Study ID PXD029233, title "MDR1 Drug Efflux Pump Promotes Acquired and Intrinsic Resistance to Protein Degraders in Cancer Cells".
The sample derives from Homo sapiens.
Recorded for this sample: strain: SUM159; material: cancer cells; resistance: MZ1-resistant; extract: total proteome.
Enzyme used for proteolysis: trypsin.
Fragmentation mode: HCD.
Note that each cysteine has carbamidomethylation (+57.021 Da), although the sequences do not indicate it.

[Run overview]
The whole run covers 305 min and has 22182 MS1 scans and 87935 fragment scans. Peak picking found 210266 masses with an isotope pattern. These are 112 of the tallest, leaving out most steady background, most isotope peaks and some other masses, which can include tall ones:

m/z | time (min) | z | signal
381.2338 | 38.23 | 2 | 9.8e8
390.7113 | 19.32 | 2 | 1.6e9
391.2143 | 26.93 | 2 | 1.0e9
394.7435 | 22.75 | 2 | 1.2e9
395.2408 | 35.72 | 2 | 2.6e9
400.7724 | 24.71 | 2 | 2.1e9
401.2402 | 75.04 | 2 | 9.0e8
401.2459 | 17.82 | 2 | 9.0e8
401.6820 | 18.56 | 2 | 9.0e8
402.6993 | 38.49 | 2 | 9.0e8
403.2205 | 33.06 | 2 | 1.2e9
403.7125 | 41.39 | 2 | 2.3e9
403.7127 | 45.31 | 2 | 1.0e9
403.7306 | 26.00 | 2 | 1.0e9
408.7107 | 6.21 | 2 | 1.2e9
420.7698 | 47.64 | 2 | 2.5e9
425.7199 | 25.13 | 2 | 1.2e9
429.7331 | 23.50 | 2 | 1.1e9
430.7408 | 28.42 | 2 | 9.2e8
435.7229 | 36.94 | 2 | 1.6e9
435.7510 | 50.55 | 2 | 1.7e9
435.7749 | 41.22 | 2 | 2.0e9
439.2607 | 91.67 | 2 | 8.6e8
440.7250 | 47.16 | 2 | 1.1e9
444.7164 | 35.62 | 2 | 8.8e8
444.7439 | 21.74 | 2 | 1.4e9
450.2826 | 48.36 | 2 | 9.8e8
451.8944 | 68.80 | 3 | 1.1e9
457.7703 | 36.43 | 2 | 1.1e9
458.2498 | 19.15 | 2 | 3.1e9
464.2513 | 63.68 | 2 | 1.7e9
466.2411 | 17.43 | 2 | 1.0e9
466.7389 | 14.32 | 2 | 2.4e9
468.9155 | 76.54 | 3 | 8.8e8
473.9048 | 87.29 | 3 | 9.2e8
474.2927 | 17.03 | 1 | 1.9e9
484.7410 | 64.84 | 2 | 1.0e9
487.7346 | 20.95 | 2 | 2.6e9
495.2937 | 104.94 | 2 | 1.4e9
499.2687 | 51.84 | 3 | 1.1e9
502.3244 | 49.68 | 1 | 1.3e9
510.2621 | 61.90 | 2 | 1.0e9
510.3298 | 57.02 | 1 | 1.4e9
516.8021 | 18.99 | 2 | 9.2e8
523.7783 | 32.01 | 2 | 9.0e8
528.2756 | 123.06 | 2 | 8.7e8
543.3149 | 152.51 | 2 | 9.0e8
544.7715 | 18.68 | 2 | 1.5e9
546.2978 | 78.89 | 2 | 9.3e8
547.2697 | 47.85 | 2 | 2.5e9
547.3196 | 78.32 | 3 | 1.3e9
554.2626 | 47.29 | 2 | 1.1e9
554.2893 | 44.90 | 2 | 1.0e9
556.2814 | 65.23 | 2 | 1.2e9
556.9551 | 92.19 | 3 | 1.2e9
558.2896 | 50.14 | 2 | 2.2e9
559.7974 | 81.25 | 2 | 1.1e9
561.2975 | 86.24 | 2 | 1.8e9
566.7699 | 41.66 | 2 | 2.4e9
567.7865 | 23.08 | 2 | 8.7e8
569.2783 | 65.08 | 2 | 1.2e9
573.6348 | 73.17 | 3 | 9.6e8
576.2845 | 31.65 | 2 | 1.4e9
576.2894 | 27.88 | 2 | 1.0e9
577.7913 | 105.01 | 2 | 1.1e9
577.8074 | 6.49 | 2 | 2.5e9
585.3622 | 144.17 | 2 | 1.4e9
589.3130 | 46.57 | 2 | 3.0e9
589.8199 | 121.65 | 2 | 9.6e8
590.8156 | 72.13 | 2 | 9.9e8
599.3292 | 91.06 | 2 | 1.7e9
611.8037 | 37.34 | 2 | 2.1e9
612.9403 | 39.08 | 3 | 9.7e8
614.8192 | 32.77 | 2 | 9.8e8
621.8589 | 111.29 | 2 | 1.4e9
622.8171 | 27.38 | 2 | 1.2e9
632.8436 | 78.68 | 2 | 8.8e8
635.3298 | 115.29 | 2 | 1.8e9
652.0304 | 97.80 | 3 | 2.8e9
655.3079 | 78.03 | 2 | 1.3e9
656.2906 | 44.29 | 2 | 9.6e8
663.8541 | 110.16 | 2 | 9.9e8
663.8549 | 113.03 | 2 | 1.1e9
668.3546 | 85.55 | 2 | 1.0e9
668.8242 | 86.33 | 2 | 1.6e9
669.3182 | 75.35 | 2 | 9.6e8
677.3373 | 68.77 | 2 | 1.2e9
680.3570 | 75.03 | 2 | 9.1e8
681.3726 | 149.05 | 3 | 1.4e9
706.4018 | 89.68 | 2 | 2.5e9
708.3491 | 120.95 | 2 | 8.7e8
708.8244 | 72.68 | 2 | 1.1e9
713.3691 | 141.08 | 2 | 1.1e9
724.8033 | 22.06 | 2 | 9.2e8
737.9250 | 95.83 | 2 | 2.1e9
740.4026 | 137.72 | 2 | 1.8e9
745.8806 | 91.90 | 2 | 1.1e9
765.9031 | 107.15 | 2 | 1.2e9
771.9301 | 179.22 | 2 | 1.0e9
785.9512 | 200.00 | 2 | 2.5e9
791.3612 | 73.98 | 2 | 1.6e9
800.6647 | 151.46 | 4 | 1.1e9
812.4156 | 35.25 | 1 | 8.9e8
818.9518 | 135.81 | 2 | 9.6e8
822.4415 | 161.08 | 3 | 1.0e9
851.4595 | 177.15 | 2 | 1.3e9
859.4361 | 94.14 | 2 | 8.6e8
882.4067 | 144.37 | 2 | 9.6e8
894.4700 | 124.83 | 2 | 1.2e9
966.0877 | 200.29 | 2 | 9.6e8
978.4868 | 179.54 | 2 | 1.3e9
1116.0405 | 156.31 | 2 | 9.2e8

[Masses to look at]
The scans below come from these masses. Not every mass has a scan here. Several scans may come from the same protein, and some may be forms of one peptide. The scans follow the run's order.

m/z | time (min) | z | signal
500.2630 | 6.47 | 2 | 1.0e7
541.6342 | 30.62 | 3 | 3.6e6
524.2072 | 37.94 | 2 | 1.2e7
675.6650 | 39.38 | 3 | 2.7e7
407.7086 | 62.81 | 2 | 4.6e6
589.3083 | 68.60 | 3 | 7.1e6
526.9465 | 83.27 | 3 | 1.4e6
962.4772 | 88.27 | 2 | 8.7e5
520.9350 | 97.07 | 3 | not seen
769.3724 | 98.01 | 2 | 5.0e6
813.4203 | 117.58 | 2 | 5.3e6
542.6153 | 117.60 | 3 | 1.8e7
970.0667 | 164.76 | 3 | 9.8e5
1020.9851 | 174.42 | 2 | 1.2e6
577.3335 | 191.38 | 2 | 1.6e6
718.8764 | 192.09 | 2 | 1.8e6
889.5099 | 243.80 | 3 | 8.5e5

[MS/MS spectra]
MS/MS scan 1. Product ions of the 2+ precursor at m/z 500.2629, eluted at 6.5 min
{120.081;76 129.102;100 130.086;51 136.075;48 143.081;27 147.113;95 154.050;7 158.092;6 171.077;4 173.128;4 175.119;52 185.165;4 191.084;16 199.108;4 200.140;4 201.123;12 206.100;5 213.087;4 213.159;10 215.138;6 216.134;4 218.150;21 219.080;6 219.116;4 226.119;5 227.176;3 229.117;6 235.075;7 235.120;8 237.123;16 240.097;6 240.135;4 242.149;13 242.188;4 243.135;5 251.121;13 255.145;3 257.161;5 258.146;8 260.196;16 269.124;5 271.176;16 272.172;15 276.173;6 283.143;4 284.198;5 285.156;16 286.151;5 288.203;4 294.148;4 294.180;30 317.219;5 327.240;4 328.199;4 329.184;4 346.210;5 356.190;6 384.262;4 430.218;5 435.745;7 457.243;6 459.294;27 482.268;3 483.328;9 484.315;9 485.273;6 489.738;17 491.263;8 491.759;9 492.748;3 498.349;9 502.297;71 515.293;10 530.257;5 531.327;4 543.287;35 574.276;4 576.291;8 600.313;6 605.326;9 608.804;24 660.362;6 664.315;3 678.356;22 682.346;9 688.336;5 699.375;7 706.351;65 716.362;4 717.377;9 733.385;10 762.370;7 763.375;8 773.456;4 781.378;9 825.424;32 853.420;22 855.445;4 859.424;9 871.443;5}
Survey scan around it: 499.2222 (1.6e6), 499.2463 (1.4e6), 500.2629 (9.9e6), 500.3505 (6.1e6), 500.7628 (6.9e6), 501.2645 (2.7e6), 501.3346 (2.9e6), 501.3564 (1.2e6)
Peak annotations: 147.113 y1, 294.180 y2, 457.243 y3, 329.184 y5++, 435.745 y7++, 286.151 b2, 543.287 b5, 706.351 b6, 853.420 b7, 129.102 y1-H2O, 130.086 y1-NH3, 269.124 b2-NH3, 688.336 b6-H2O, 515.293 a5, 678.356 a6, 825.424 a7, 491.263 precursor-H2O++, 240.135 internal-GTV-H2O, 258.146 internal-GTV, 120.081 immonium F, 136.075 immonium Y
Rank 1: ERGTVYFK, good
Protein: Peptidyl-prolyl cis-trans isomerase FKBP4 (FKBP4, Q02790)

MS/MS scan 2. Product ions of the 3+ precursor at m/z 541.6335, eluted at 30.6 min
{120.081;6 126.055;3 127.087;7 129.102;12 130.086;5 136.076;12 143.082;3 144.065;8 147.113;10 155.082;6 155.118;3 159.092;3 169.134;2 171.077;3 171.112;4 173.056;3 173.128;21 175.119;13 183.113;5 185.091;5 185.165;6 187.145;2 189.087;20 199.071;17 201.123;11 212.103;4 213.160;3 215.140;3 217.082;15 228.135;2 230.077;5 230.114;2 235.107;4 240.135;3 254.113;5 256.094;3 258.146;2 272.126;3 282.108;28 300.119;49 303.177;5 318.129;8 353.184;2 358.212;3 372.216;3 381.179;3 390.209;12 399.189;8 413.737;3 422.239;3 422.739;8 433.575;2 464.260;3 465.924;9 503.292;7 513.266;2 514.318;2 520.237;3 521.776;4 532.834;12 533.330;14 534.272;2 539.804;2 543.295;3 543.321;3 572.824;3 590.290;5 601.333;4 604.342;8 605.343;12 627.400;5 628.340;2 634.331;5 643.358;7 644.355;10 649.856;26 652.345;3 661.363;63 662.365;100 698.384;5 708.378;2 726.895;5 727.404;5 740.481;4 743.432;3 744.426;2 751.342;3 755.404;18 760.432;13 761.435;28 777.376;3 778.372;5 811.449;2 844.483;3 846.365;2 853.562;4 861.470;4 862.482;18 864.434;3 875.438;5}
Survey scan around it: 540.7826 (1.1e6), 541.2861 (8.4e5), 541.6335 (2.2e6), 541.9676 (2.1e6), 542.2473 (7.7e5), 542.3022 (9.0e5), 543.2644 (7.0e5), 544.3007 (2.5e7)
Peak annotations: 147.113 y1, 601.333 y12++, 649.856 y13++, 698.384 y14++, 465.924 y14+++, 726.895 y15++, 755.404 y16++, 171.112 b2, 228.135 b3, 422.239 b5, 572.824 b12++, 129.102 y1-H2O, 130.086 y1-NH3, 201.123 y2-NH3
Rank 1: LGGPPGPTRPLTSSSAK, good
Protein: Tether containing UBX domain for GLUT4 (ASPSCR1, Q9BZE9)

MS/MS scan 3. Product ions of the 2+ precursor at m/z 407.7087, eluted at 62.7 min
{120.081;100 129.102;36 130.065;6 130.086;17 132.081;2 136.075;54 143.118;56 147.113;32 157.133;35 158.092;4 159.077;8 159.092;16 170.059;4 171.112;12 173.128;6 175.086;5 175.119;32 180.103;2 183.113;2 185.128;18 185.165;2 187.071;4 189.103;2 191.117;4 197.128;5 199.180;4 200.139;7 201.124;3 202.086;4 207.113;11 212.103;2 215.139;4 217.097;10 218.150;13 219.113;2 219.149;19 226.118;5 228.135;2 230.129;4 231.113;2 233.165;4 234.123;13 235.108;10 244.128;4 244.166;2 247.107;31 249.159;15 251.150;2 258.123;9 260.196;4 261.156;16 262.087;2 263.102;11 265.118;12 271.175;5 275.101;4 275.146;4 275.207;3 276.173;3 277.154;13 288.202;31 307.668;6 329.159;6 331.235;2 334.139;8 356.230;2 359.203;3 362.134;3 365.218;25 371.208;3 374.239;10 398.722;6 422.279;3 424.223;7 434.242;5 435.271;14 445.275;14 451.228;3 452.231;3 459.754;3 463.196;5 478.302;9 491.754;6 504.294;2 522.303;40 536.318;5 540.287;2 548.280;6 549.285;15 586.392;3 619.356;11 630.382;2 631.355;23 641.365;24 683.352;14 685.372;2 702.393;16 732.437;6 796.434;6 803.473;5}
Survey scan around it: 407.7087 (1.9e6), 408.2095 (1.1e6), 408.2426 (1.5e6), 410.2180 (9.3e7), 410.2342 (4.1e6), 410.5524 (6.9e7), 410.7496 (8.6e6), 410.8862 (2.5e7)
Peak annotations: 147.113 y1, 218.150 y2, 200.139 b2, 129.102 y1-H2O, 130.086 y1-NH3, 201.124 y2-NH3, 183.113 b2-NH3, 136.075 immonium Y
Rank 1: KAYSM(+15.99)AK, fair
Protein: Profilin-2 (PFN2, P35080), if the peptide is right

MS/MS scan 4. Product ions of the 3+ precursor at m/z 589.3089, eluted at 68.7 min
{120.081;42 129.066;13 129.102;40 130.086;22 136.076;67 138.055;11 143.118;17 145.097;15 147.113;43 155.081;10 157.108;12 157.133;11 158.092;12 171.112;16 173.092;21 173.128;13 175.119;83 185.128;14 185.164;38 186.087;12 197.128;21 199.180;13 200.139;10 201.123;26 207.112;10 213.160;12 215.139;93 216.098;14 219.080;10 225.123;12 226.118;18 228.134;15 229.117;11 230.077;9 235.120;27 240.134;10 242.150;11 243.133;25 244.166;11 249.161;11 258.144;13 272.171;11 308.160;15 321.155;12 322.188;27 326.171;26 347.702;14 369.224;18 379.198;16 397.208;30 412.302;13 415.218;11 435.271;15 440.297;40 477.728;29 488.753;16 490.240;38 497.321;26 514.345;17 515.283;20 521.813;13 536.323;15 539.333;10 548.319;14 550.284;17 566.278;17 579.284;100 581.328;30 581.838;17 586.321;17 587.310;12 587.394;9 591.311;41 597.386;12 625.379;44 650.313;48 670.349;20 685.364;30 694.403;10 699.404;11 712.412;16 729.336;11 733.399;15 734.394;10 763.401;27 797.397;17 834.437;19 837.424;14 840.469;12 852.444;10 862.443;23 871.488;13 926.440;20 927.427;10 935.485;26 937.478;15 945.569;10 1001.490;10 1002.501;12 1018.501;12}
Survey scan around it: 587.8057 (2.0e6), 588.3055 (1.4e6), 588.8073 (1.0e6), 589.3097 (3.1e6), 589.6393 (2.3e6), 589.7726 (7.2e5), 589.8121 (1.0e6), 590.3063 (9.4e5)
Peak annotations: 175.119 y1, 322.188 y2, 435.271 y3, 536.323 y4, 797.397 y6, 926.440 y7, 440.297 b4, 497.321 b5, 249.161 b5++, 625.379 b6, 712.412 b7, 840.469 b8, 157.108 y1-H2O, 158.092 y1-NH3, 733.399 y6-CH4SO, 862.443 y7-CH4SO, 694.403 b7-H2O, 347.702 b7-H2O++, 412.302 a4, 597.386 a6, 120.081 immonium F
Rank 1: RLGIGQSQEM(+15.99)NTLFR, firm
Protein: La-related protein 1 (LARP1, Q6PKG0) (or a close relative)

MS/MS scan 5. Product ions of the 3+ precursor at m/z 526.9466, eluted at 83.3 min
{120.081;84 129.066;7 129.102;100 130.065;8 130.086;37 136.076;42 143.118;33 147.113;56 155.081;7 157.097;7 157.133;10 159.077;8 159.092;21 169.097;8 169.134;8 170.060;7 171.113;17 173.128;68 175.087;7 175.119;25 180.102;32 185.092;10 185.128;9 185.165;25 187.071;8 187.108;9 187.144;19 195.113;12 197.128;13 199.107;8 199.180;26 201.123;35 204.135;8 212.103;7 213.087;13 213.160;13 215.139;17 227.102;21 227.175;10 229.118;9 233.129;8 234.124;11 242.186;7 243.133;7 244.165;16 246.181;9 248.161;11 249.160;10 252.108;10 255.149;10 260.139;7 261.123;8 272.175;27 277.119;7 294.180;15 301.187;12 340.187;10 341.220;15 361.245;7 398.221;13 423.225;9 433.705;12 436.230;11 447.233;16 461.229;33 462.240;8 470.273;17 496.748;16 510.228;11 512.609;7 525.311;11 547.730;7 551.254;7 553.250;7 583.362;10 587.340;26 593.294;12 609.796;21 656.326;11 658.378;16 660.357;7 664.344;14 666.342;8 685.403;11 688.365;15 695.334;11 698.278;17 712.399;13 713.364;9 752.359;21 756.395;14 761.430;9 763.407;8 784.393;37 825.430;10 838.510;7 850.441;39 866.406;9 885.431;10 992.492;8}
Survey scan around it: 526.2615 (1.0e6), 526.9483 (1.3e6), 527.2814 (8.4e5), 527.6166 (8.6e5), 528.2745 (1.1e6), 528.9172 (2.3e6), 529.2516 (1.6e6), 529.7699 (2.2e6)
Peak annotations: 147.113 y1, 248.161 y2, 361.245 y3, 587.340 y5, 658.378 y6, 398.221 y7++, 157.097 b1, 713.364 b6, 784.393 b7, 461.229 b8++, 992.492 b9, 496.748 b9++, 609.796 b11++, 666.342 b12++, 130.086 y1-NH3, 129.102 a1, 756.395 a7, 340.187 internal-PEL
Rank 1: (+43.01)-IDRLDGAHAPELTK, tentative
Protein: Glutaredoxin-3 (GLRX3, O76003), if the peptide is right

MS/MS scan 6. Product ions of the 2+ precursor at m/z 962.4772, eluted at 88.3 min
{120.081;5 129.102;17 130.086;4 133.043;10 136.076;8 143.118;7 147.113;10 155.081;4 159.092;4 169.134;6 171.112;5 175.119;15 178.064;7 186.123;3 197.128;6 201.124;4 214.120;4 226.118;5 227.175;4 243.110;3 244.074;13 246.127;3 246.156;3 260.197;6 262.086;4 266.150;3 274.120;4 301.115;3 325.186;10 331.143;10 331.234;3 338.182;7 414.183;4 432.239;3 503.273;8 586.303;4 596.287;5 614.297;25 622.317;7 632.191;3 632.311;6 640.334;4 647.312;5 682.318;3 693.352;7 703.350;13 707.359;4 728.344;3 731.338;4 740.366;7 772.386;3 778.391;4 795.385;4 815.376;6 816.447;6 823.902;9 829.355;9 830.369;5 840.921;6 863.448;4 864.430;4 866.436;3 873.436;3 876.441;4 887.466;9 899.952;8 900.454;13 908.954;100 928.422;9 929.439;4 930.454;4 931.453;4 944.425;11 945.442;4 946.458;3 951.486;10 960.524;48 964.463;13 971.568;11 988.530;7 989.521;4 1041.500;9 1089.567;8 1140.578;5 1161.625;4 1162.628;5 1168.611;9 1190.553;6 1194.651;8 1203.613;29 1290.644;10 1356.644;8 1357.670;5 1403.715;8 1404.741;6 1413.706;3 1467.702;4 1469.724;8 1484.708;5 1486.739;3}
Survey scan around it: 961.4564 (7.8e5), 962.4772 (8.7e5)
Peak annotations: 175.119 y1, 338.182 y2, 682.318 y5, 829.355 y6, 928.422 y7, 1041.500 y8, 1140.578 y9, 1356.644 y11, 1484.708 y12, 840.921 y14++, 876.441 y15++, 864.430 y7-CH4SO, 1467.702 y12-NH3, 155.081 b2-H2O, 226.118 b3-H2O, 866.436 b9-NH3, 136.076 immonium Y
Rank 1: ATAPVQSEVLVM(+15.99)QSEYR, good
Protein: Msx2-interacting protein (SPEN, Q96T58)

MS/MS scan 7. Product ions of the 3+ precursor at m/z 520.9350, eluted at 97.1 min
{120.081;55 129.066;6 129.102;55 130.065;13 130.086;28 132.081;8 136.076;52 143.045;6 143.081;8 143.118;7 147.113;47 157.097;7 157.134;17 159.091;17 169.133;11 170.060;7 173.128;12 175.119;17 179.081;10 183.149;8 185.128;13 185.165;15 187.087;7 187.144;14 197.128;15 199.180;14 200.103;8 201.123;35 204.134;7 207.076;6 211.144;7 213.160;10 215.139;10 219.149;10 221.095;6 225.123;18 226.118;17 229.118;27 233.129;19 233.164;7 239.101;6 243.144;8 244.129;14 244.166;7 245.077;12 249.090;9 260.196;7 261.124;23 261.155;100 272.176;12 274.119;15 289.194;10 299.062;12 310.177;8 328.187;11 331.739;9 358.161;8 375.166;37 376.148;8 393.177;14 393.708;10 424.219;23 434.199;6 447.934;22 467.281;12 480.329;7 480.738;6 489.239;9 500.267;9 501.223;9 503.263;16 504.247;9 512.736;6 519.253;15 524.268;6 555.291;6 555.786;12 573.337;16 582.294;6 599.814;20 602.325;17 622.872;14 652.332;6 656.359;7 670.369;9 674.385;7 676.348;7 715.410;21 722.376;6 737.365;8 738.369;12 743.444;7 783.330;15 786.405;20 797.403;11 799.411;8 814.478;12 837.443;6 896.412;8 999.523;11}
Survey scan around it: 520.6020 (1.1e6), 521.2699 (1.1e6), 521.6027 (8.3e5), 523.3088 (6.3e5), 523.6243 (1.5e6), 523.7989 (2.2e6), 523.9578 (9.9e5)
Peak annotations: 147.113 y1, 260.196 y2, 670.369 y5, 799.411 y6, 999.523 y8, 500.267 y8++, 599.814 y10++, 656.359 y11++, 249.090 b2, 129.102 y1-H2O, 130.086 y1-NH3, 555.291 y9-H2O++, 555.786 y9-NH3++, 221.095 a2, 159.091 immonium W
Rank 1: M(+15.99)TIAQSLEHSWIK selected as M+1, fair
Protein: Death-associated protein kinase 3 (DAPK3, O43293), if the peptide is right

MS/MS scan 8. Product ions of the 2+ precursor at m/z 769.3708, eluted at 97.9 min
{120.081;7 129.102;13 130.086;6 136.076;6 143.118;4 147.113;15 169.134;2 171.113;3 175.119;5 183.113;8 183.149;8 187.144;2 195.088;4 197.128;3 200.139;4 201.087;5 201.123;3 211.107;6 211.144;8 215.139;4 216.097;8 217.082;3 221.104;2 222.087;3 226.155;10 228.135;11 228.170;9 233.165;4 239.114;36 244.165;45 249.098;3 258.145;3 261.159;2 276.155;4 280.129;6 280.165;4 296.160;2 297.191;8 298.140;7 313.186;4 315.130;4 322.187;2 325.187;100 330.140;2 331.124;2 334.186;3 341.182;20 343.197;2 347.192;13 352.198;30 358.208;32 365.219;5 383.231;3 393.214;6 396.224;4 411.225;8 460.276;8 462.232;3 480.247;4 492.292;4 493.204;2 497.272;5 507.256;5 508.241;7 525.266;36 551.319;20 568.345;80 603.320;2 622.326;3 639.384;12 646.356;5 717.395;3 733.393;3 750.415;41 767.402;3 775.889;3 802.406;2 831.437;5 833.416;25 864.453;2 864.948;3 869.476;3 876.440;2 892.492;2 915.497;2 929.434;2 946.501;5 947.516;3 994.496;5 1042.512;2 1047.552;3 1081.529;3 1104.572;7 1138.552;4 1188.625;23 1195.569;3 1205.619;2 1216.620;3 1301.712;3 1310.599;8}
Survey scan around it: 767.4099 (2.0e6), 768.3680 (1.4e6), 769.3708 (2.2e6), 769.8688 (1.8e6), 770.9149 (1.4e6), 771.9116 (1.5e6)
Peak annotations: -
Rank 1: unassigned

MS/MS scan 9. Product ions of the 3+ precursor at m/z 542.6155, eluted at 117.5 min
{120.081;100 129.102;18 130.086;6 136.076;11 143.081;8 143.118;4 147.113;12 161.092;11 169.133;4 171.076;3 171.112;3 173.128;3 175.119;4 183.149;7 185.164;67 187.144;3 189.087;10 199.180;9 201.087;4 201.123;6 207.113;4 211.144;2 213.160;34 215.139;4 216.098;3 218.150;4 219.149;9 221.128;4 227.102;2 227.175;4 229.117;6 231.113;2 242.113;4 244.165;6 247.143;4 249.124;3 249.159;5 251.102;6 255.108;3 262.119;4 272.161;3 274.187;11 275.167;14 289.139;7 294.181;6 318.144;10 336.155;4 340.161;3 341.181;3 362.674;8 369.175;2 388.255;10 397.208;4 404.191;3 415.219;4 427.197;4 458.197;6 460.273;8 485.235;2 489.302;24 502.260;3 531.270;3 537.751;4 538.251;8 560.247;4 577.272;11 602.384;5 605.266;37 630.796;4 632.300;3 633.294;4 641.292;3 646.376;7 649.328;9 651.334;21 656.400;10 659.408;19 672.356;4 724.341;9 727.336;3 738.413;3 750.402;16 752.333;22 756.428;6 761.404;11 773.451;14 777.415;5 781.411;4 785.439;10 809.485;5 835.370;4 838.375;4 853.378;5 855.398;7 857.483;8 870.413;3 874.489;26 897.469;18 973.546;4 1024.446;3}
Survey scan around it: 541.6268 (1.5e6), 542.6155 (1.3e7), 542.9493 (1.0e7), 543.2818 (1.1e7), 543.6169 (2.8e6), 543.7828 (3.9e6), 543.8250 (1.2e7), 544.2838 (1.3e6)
Peak annotations: 147.113 y1, 218.150 y2, 275.167 y3, 388.255 y4, 489.302 y5, 602.384 y6, 659.408 y7, 773.451 y8, 874.489 y9, 458.197 b4, 605.266 b5, 752.333 b6, 853.378 b7, 427.197 b7++, 1024.446 b9, 129.102 y1-H2O, 130.086 y1-NH3, 201.123 y2-NH3, 756.428 y8-NH3, 255.108 b2-NH3, 835.370 b7-H2O, 577.272 a5, 724.341 a6, 272.161 internal-GLT, 120.081 immonium F
Rank 1: DREGFFTNGLTLGAK, firm
Protein: Profilin-2 (PFN2, P35080)

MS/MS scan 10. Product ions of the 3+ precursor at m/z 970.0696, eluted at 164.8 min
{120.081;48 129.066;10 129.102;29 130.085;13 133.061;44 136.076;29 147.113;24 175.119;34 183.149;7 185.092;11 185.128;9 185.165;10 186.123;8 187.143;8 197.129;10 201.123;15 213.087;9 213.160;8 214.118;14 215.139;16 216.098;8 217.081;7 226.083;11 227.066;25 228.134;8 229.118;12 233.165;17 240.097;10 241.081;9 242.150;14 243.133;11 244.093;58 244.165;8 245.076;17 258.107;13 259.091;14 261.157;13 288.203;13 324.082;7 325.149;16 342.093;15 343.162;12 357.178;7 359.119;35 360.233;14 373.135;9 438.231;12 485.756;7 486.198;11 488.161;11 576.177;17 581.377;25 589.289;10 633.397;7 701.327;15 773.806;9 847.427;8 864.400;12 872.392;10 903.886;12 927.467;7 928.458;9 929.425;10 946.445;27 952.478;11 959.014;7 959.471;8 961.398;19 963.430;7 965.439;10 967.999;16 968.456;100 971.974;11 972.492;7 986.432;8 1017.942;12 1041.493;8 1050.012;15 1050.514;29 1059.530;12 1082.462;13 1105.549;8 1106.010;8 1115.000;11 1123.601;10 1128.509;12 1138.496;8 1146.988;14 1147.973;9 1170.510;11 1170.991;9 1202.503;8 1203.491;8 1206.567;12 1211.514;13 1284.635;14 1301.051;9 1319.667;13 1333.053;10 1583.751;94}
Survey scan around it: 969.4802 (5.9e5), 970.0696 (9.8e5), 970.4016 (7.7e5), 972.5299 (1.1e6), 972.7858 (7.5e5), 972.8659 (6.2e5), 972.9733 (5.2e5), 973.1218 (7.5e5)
Peak annotations: 147.113 y1, 360.233 y3, 773.806 y12++, 903.886 y14++, 961.398 y15++, 1017.942 y16++, 1082.462 y17++, 1146.988 y18++, 1333.053 y21++, 244.093 b2, 359.119 b3, 488.161 b4, 129.102 y1-H2O, 130.085 y1-NH3, 1202.503 y19-NH3++, 1301.051 y21-CH4SO++, 226.083 b2-H2O, 227.066 b2-NH3, 342.093 b3-NH3, 216.098 a2, 373.135 internal-QDE, 120.081 immonium F
Rank 1: DQDEQEELDFLFDEEM(+15.99)EQM(+15.99)DGRK, firm
Protein: La-related protein 1 (LARP1, Q6PKG0)

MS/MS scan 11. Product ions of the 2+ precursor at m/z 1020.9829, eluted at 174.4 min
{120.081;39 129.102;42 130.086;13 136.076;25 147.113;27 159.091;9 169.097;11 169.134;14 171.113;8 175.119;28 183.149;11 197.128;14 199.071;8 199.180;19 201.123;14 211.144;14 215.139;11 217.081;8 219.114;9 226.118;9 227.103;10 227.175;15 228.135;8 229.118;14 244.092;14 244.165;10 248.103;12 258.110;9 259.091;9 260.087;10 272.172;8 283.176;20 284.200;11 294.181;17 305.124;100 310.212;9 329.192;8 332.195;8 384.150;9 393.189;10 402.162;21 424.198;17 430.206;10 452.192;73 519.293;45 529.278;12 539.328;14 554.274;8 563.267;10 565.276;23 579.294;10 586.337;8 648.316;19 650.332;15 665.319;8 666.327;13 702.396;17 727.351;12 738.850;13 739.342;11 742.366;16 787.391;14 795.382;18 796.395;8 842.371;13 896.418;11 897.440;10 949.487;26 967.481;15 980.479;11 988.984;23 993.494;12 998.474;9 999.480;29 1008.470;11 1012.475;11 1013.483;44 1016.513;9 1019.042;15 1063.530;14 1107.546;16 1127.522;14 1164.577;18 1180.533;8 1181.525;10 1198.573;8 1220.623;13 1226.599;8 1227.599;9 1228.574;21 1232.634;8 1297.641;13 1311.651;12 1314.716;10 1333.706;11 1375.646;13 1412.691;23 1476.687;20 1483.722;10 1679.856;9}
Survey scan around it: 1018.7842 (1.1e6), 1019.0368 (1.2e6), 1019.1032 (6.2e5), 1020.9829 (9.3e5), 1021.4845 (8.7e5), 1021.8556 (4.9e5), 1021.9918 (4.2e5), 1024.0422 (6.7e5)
Peak annotations: 175.119 y1, 393.189 y3, 579.294 y5, 650.332 y6, 787.391 y7, 1013.483 y9, 1127.522 y10, 1228.574 y11, 1375.646 y12, 1476.687 y13, 738.850 y13++, 795.382 y14++, 897.440 y16++, 248.103 b2, 305.124 b3, 452.192 b4, 565.276 b5, 666.327 b6, 329.192 y3-CH4SO, 949.487 y9-CH4SO, 1063.530 y10-CH4SO, 1164.577 y11-CH4SO, 1311.651 y12-CH4SO, 1412.691 y13-CH4SO, 648.316 b6-H2O, 896.418 b8-H2O, 424.198 a4, 988.984 precursor-CH4SO++, 1012.475 precursor-NH3++, 120.081 immonium F
Rank 1: (+43.01)-GFGFITFTNPEHASVAM(+15.99)R, good
Protein: RNA-binding protein 3 (RBM3, P98179)

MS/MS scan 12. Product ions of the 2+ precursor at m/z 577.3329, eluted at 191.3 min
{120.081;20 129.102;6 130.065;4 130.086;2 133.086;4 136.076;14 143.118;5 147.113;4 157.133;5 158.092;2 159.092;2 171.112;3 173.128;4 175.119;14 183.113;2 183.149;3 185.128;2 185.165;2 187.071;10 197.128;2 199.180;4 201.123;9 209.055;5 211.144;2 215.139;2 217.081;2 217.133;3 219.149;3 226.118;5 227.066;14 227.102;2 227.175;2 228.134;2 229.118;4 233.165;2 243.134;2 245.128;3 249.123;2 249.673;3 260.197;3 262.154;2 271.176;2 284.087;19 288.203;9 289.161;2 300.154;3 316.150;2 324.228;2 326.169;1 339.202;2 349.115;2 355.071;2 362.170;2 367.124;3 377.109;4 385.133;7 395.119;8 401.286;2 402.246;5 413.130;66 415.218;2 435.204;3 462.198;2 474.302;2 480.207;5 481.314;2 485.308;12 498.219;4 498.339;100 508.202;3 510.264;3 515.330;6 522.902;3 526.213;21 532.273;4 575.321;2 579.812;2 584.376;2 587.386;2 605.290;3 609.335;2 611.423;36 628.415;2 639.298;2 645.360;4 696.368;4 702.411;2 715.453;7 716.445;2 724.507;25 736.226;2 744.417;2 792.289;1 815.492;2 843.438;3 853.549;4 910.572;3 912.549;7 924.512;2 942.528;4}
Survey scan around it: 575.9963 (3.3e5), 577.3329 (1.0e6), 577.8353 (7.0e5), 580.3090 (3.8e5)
Peak annotations: 175.119 y1, 288.203 y2, 401.286 y3, 498.339 y4, 611.423 y5, 724.507 y6, 853.549 y7, 910.572 y8, 158.092 y1-NH3, 271.176 y2-NH3, 481.314 y4-NH3, 227.066 b2-NH3, 284.087 b3-NH3, 413.130 b4-NH3, 526.213 b5-NH3, 639.298 b6-NH3, 183.149 internal-LP-CO, 187.071 internal-GE, 199.180 internal-LL-CO, 211.144 internal-LP, 215.139 internal-EL-CO, 227.175 internal-LL, 243.134 internal-EL, 300.154 internal-GEL, 324.228 internal-LLP
Rank 1: ENGELLPILR, firm
Protein: Glutaredoxin-3 (GLRX3, O76003)
Probably co-isolated: ISLSPEYVFSVSTFR [z=3] - 201.123 b2, 510.264 y4, 609.335 y5, 696.368 y6, 843.438 y7

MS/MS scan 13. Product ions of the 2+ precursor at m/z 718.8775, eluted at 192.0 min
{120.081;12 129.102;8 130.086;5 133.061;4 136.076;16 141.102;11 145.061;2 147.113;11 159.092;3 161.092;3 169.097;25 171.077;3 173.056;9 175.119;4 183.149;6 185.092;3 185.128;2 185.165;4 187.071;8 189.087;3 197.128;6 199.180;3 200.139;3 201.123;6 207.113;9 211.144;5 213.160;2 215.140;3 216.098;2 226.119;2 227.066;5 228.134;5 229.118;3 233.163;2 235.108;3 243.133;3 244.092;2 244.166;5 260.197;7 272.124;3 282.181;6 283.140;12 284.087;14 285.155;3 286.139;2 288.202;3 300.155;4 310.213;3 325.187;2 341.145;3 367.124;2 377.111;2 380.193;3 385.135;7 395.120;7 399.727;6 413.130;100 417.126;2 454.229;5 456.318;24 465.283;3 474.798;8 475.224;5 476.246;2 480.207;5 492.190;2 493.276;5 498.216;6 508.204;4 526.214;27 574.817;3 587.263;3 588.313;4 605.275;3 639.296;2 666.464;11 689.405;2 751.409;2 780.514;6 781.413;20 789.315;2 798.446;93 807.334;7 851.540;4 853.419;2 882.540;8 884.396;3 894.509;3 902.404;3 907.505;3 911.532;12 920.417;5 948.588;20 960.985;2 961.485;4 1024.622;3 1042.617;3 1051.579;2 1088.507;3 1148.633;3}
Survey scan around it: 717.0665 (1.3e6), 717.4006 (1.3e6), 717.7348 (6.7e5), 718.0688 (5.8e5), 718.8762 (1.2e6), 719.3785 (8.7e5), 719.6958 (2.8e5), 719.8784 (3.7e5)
Peak annotations: 133.061 y1, 475.224 y4, 588.313 y5, 798.446 y7, 399.727 y7++, 911.532 y8, 1024.622 y9, 227.066 b2, 284.087 b3, 413.130 b4, 526.214 b5, 639.296 b6, 244.092 y2-H2O, 781.413 y7-NH3, 894.509 y8-NH3, 395.120 b4-H2O, 508.204 b5-H2O, 385.135 a4, 498.216 a5, 183.149 internal-LP-CO, 187.071 internal-GE, 211.144 internal-LP, 215.140 internal-EL-CO, 243.133 internal-EL, 300.155 internal-GEL
Rank 1: EN(-17.03)GELLPILRGEN, fair
Protein: Glutaredoxin-3 (GLRX3, O76003), if the peptide is right

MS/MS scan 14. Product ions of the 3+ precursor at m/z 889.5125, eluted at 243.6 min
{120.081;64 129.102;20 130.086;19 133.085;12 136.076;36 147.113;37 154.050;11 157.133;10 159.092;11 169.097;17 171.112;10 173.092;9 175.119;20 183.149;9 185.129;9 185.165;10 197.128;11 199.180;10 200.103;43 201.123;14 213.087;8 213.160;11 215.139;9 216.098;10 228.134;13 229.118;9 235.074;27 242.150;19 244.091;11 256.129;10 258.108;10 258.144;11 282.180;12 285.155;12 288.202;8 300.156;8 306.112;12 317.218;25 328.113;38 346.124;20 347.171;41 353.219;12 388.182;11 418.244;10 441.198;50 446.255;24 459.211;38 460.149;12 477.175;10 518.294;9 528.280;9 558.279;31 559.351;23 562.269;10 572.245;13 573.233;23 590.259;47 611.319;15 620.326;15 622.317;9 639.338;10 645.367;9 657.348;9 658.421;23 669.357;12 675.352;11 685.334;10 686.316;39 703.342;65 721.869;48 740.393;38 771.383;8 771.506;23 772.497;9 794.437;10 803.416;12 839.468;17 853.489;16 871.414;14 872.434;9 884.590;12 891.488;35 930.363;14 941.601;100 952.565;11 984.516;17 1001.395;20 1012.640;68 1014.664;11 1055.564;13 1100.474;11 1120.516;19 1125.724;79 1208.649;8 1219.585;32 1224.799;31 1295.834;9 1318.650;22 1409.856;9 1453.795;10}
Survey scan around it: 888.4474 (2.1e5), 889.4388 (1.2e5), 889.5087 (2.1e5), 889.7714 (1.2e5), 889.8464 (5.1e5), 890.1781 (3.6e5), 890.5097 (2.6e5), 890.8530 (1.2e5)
Peak annotations: 147.113 y1, 317.218 y3, 446.255 y4, 559.351 y5, 658.421 y6, 771.506 y7, 884.590 y8, 941.601 y9, 1012.640 y10, 1125.724 y11, 1224.799 y12, 1295.834 y13, 1409.856 y14, 235.074 b2, 306.112 b3, 477.175 b5, 590.259 b6, 703.342 b7, 984.516 b10, 1055.564 b11, 129.102 y1-H2O, 130.086 y1-NH3, 460.149 b5-NH3, 572.245 b6-H2O, 573.233 b6-NH3, 685.334 b7-H2O, 686.316 b7-NH3, 562.269 a6, 675.352 a7, 242.150 internal-IAG, 282.180 internal-IPA, 285.155 internal-GNI, 300.156 internal-LEG, 353.219 internal-PAIA, 388.182 internal-ATTN
Rank 1: SM(+15.99)AGNIIPAIATTNAVIAGLIVLEGLK, firm
Protein: SUMO-activating enzyme subunit 2 (UBA2, Q9UBT2)

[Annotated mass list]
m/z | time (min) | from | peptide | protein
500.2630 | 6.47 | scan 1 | ERGTVYFK | FKBP4
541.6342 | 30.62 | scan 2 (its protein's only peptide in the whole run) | LGGPPGPTRPLTSSSAK | ASPSCR1 (rests on one peptide)
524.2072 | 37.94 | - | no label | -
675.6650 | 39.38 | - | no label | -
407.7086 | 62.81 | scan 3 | KAYSM(+15.99)AK (uncertain) | PFN2, if the peptide is right
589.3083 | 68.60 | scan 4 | RLGIGQSQEM(+15.99)NTLFR | LARP1 (or a close relative)
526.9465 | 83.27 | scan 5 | (+43.01)-IDRLDGAHAPELTK (uncertain) | GLRX3, if the peptide is right
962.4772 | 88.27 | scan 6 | ATAPVQSEVLVM(+15.99)QSEYR | SPEN
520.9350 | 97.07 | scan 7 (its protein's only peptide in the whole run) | M(+15.99)TIAQSLEHSWIK selected as M+1 (uncertain) | DAPK3, if the peptide is right (rests on one peptide)
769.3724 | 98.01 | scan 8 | no label | -
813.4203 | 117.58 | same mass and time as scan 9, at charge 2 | DREGFFTNGLTLGAK | PFN2
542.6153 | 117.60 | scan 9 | DREGFFTNGLTLGAK | PFN2
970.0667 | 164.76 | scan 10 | DQDEQEELDFLFDEEM(+15.99)EQM(+15.99)DGRK | LARP1
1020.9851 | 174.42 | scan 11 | (+43.01)-GFGFITFTNPEHASVAM(+15.99)R | RBM3
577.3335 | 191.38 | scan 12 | ENGELLPILR | GLRX3
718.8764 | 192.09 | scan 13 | EN(-17.03)GELLPILRGEN (uncertain) | GLRX3, if the peptide is right
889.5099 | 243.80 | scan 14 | SM(+15.99)AGNIIPAIATTNAVIAGLIVLEGLK | UBA2

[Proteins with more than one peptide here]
- Scans 4 and 10: 2 peptides of La-related protein 1 (LARP1, Q6PKG0). These scans cover residues 598-620 and 903-917 of its 1096 residues. 1 of the peptides could also come from a close relative.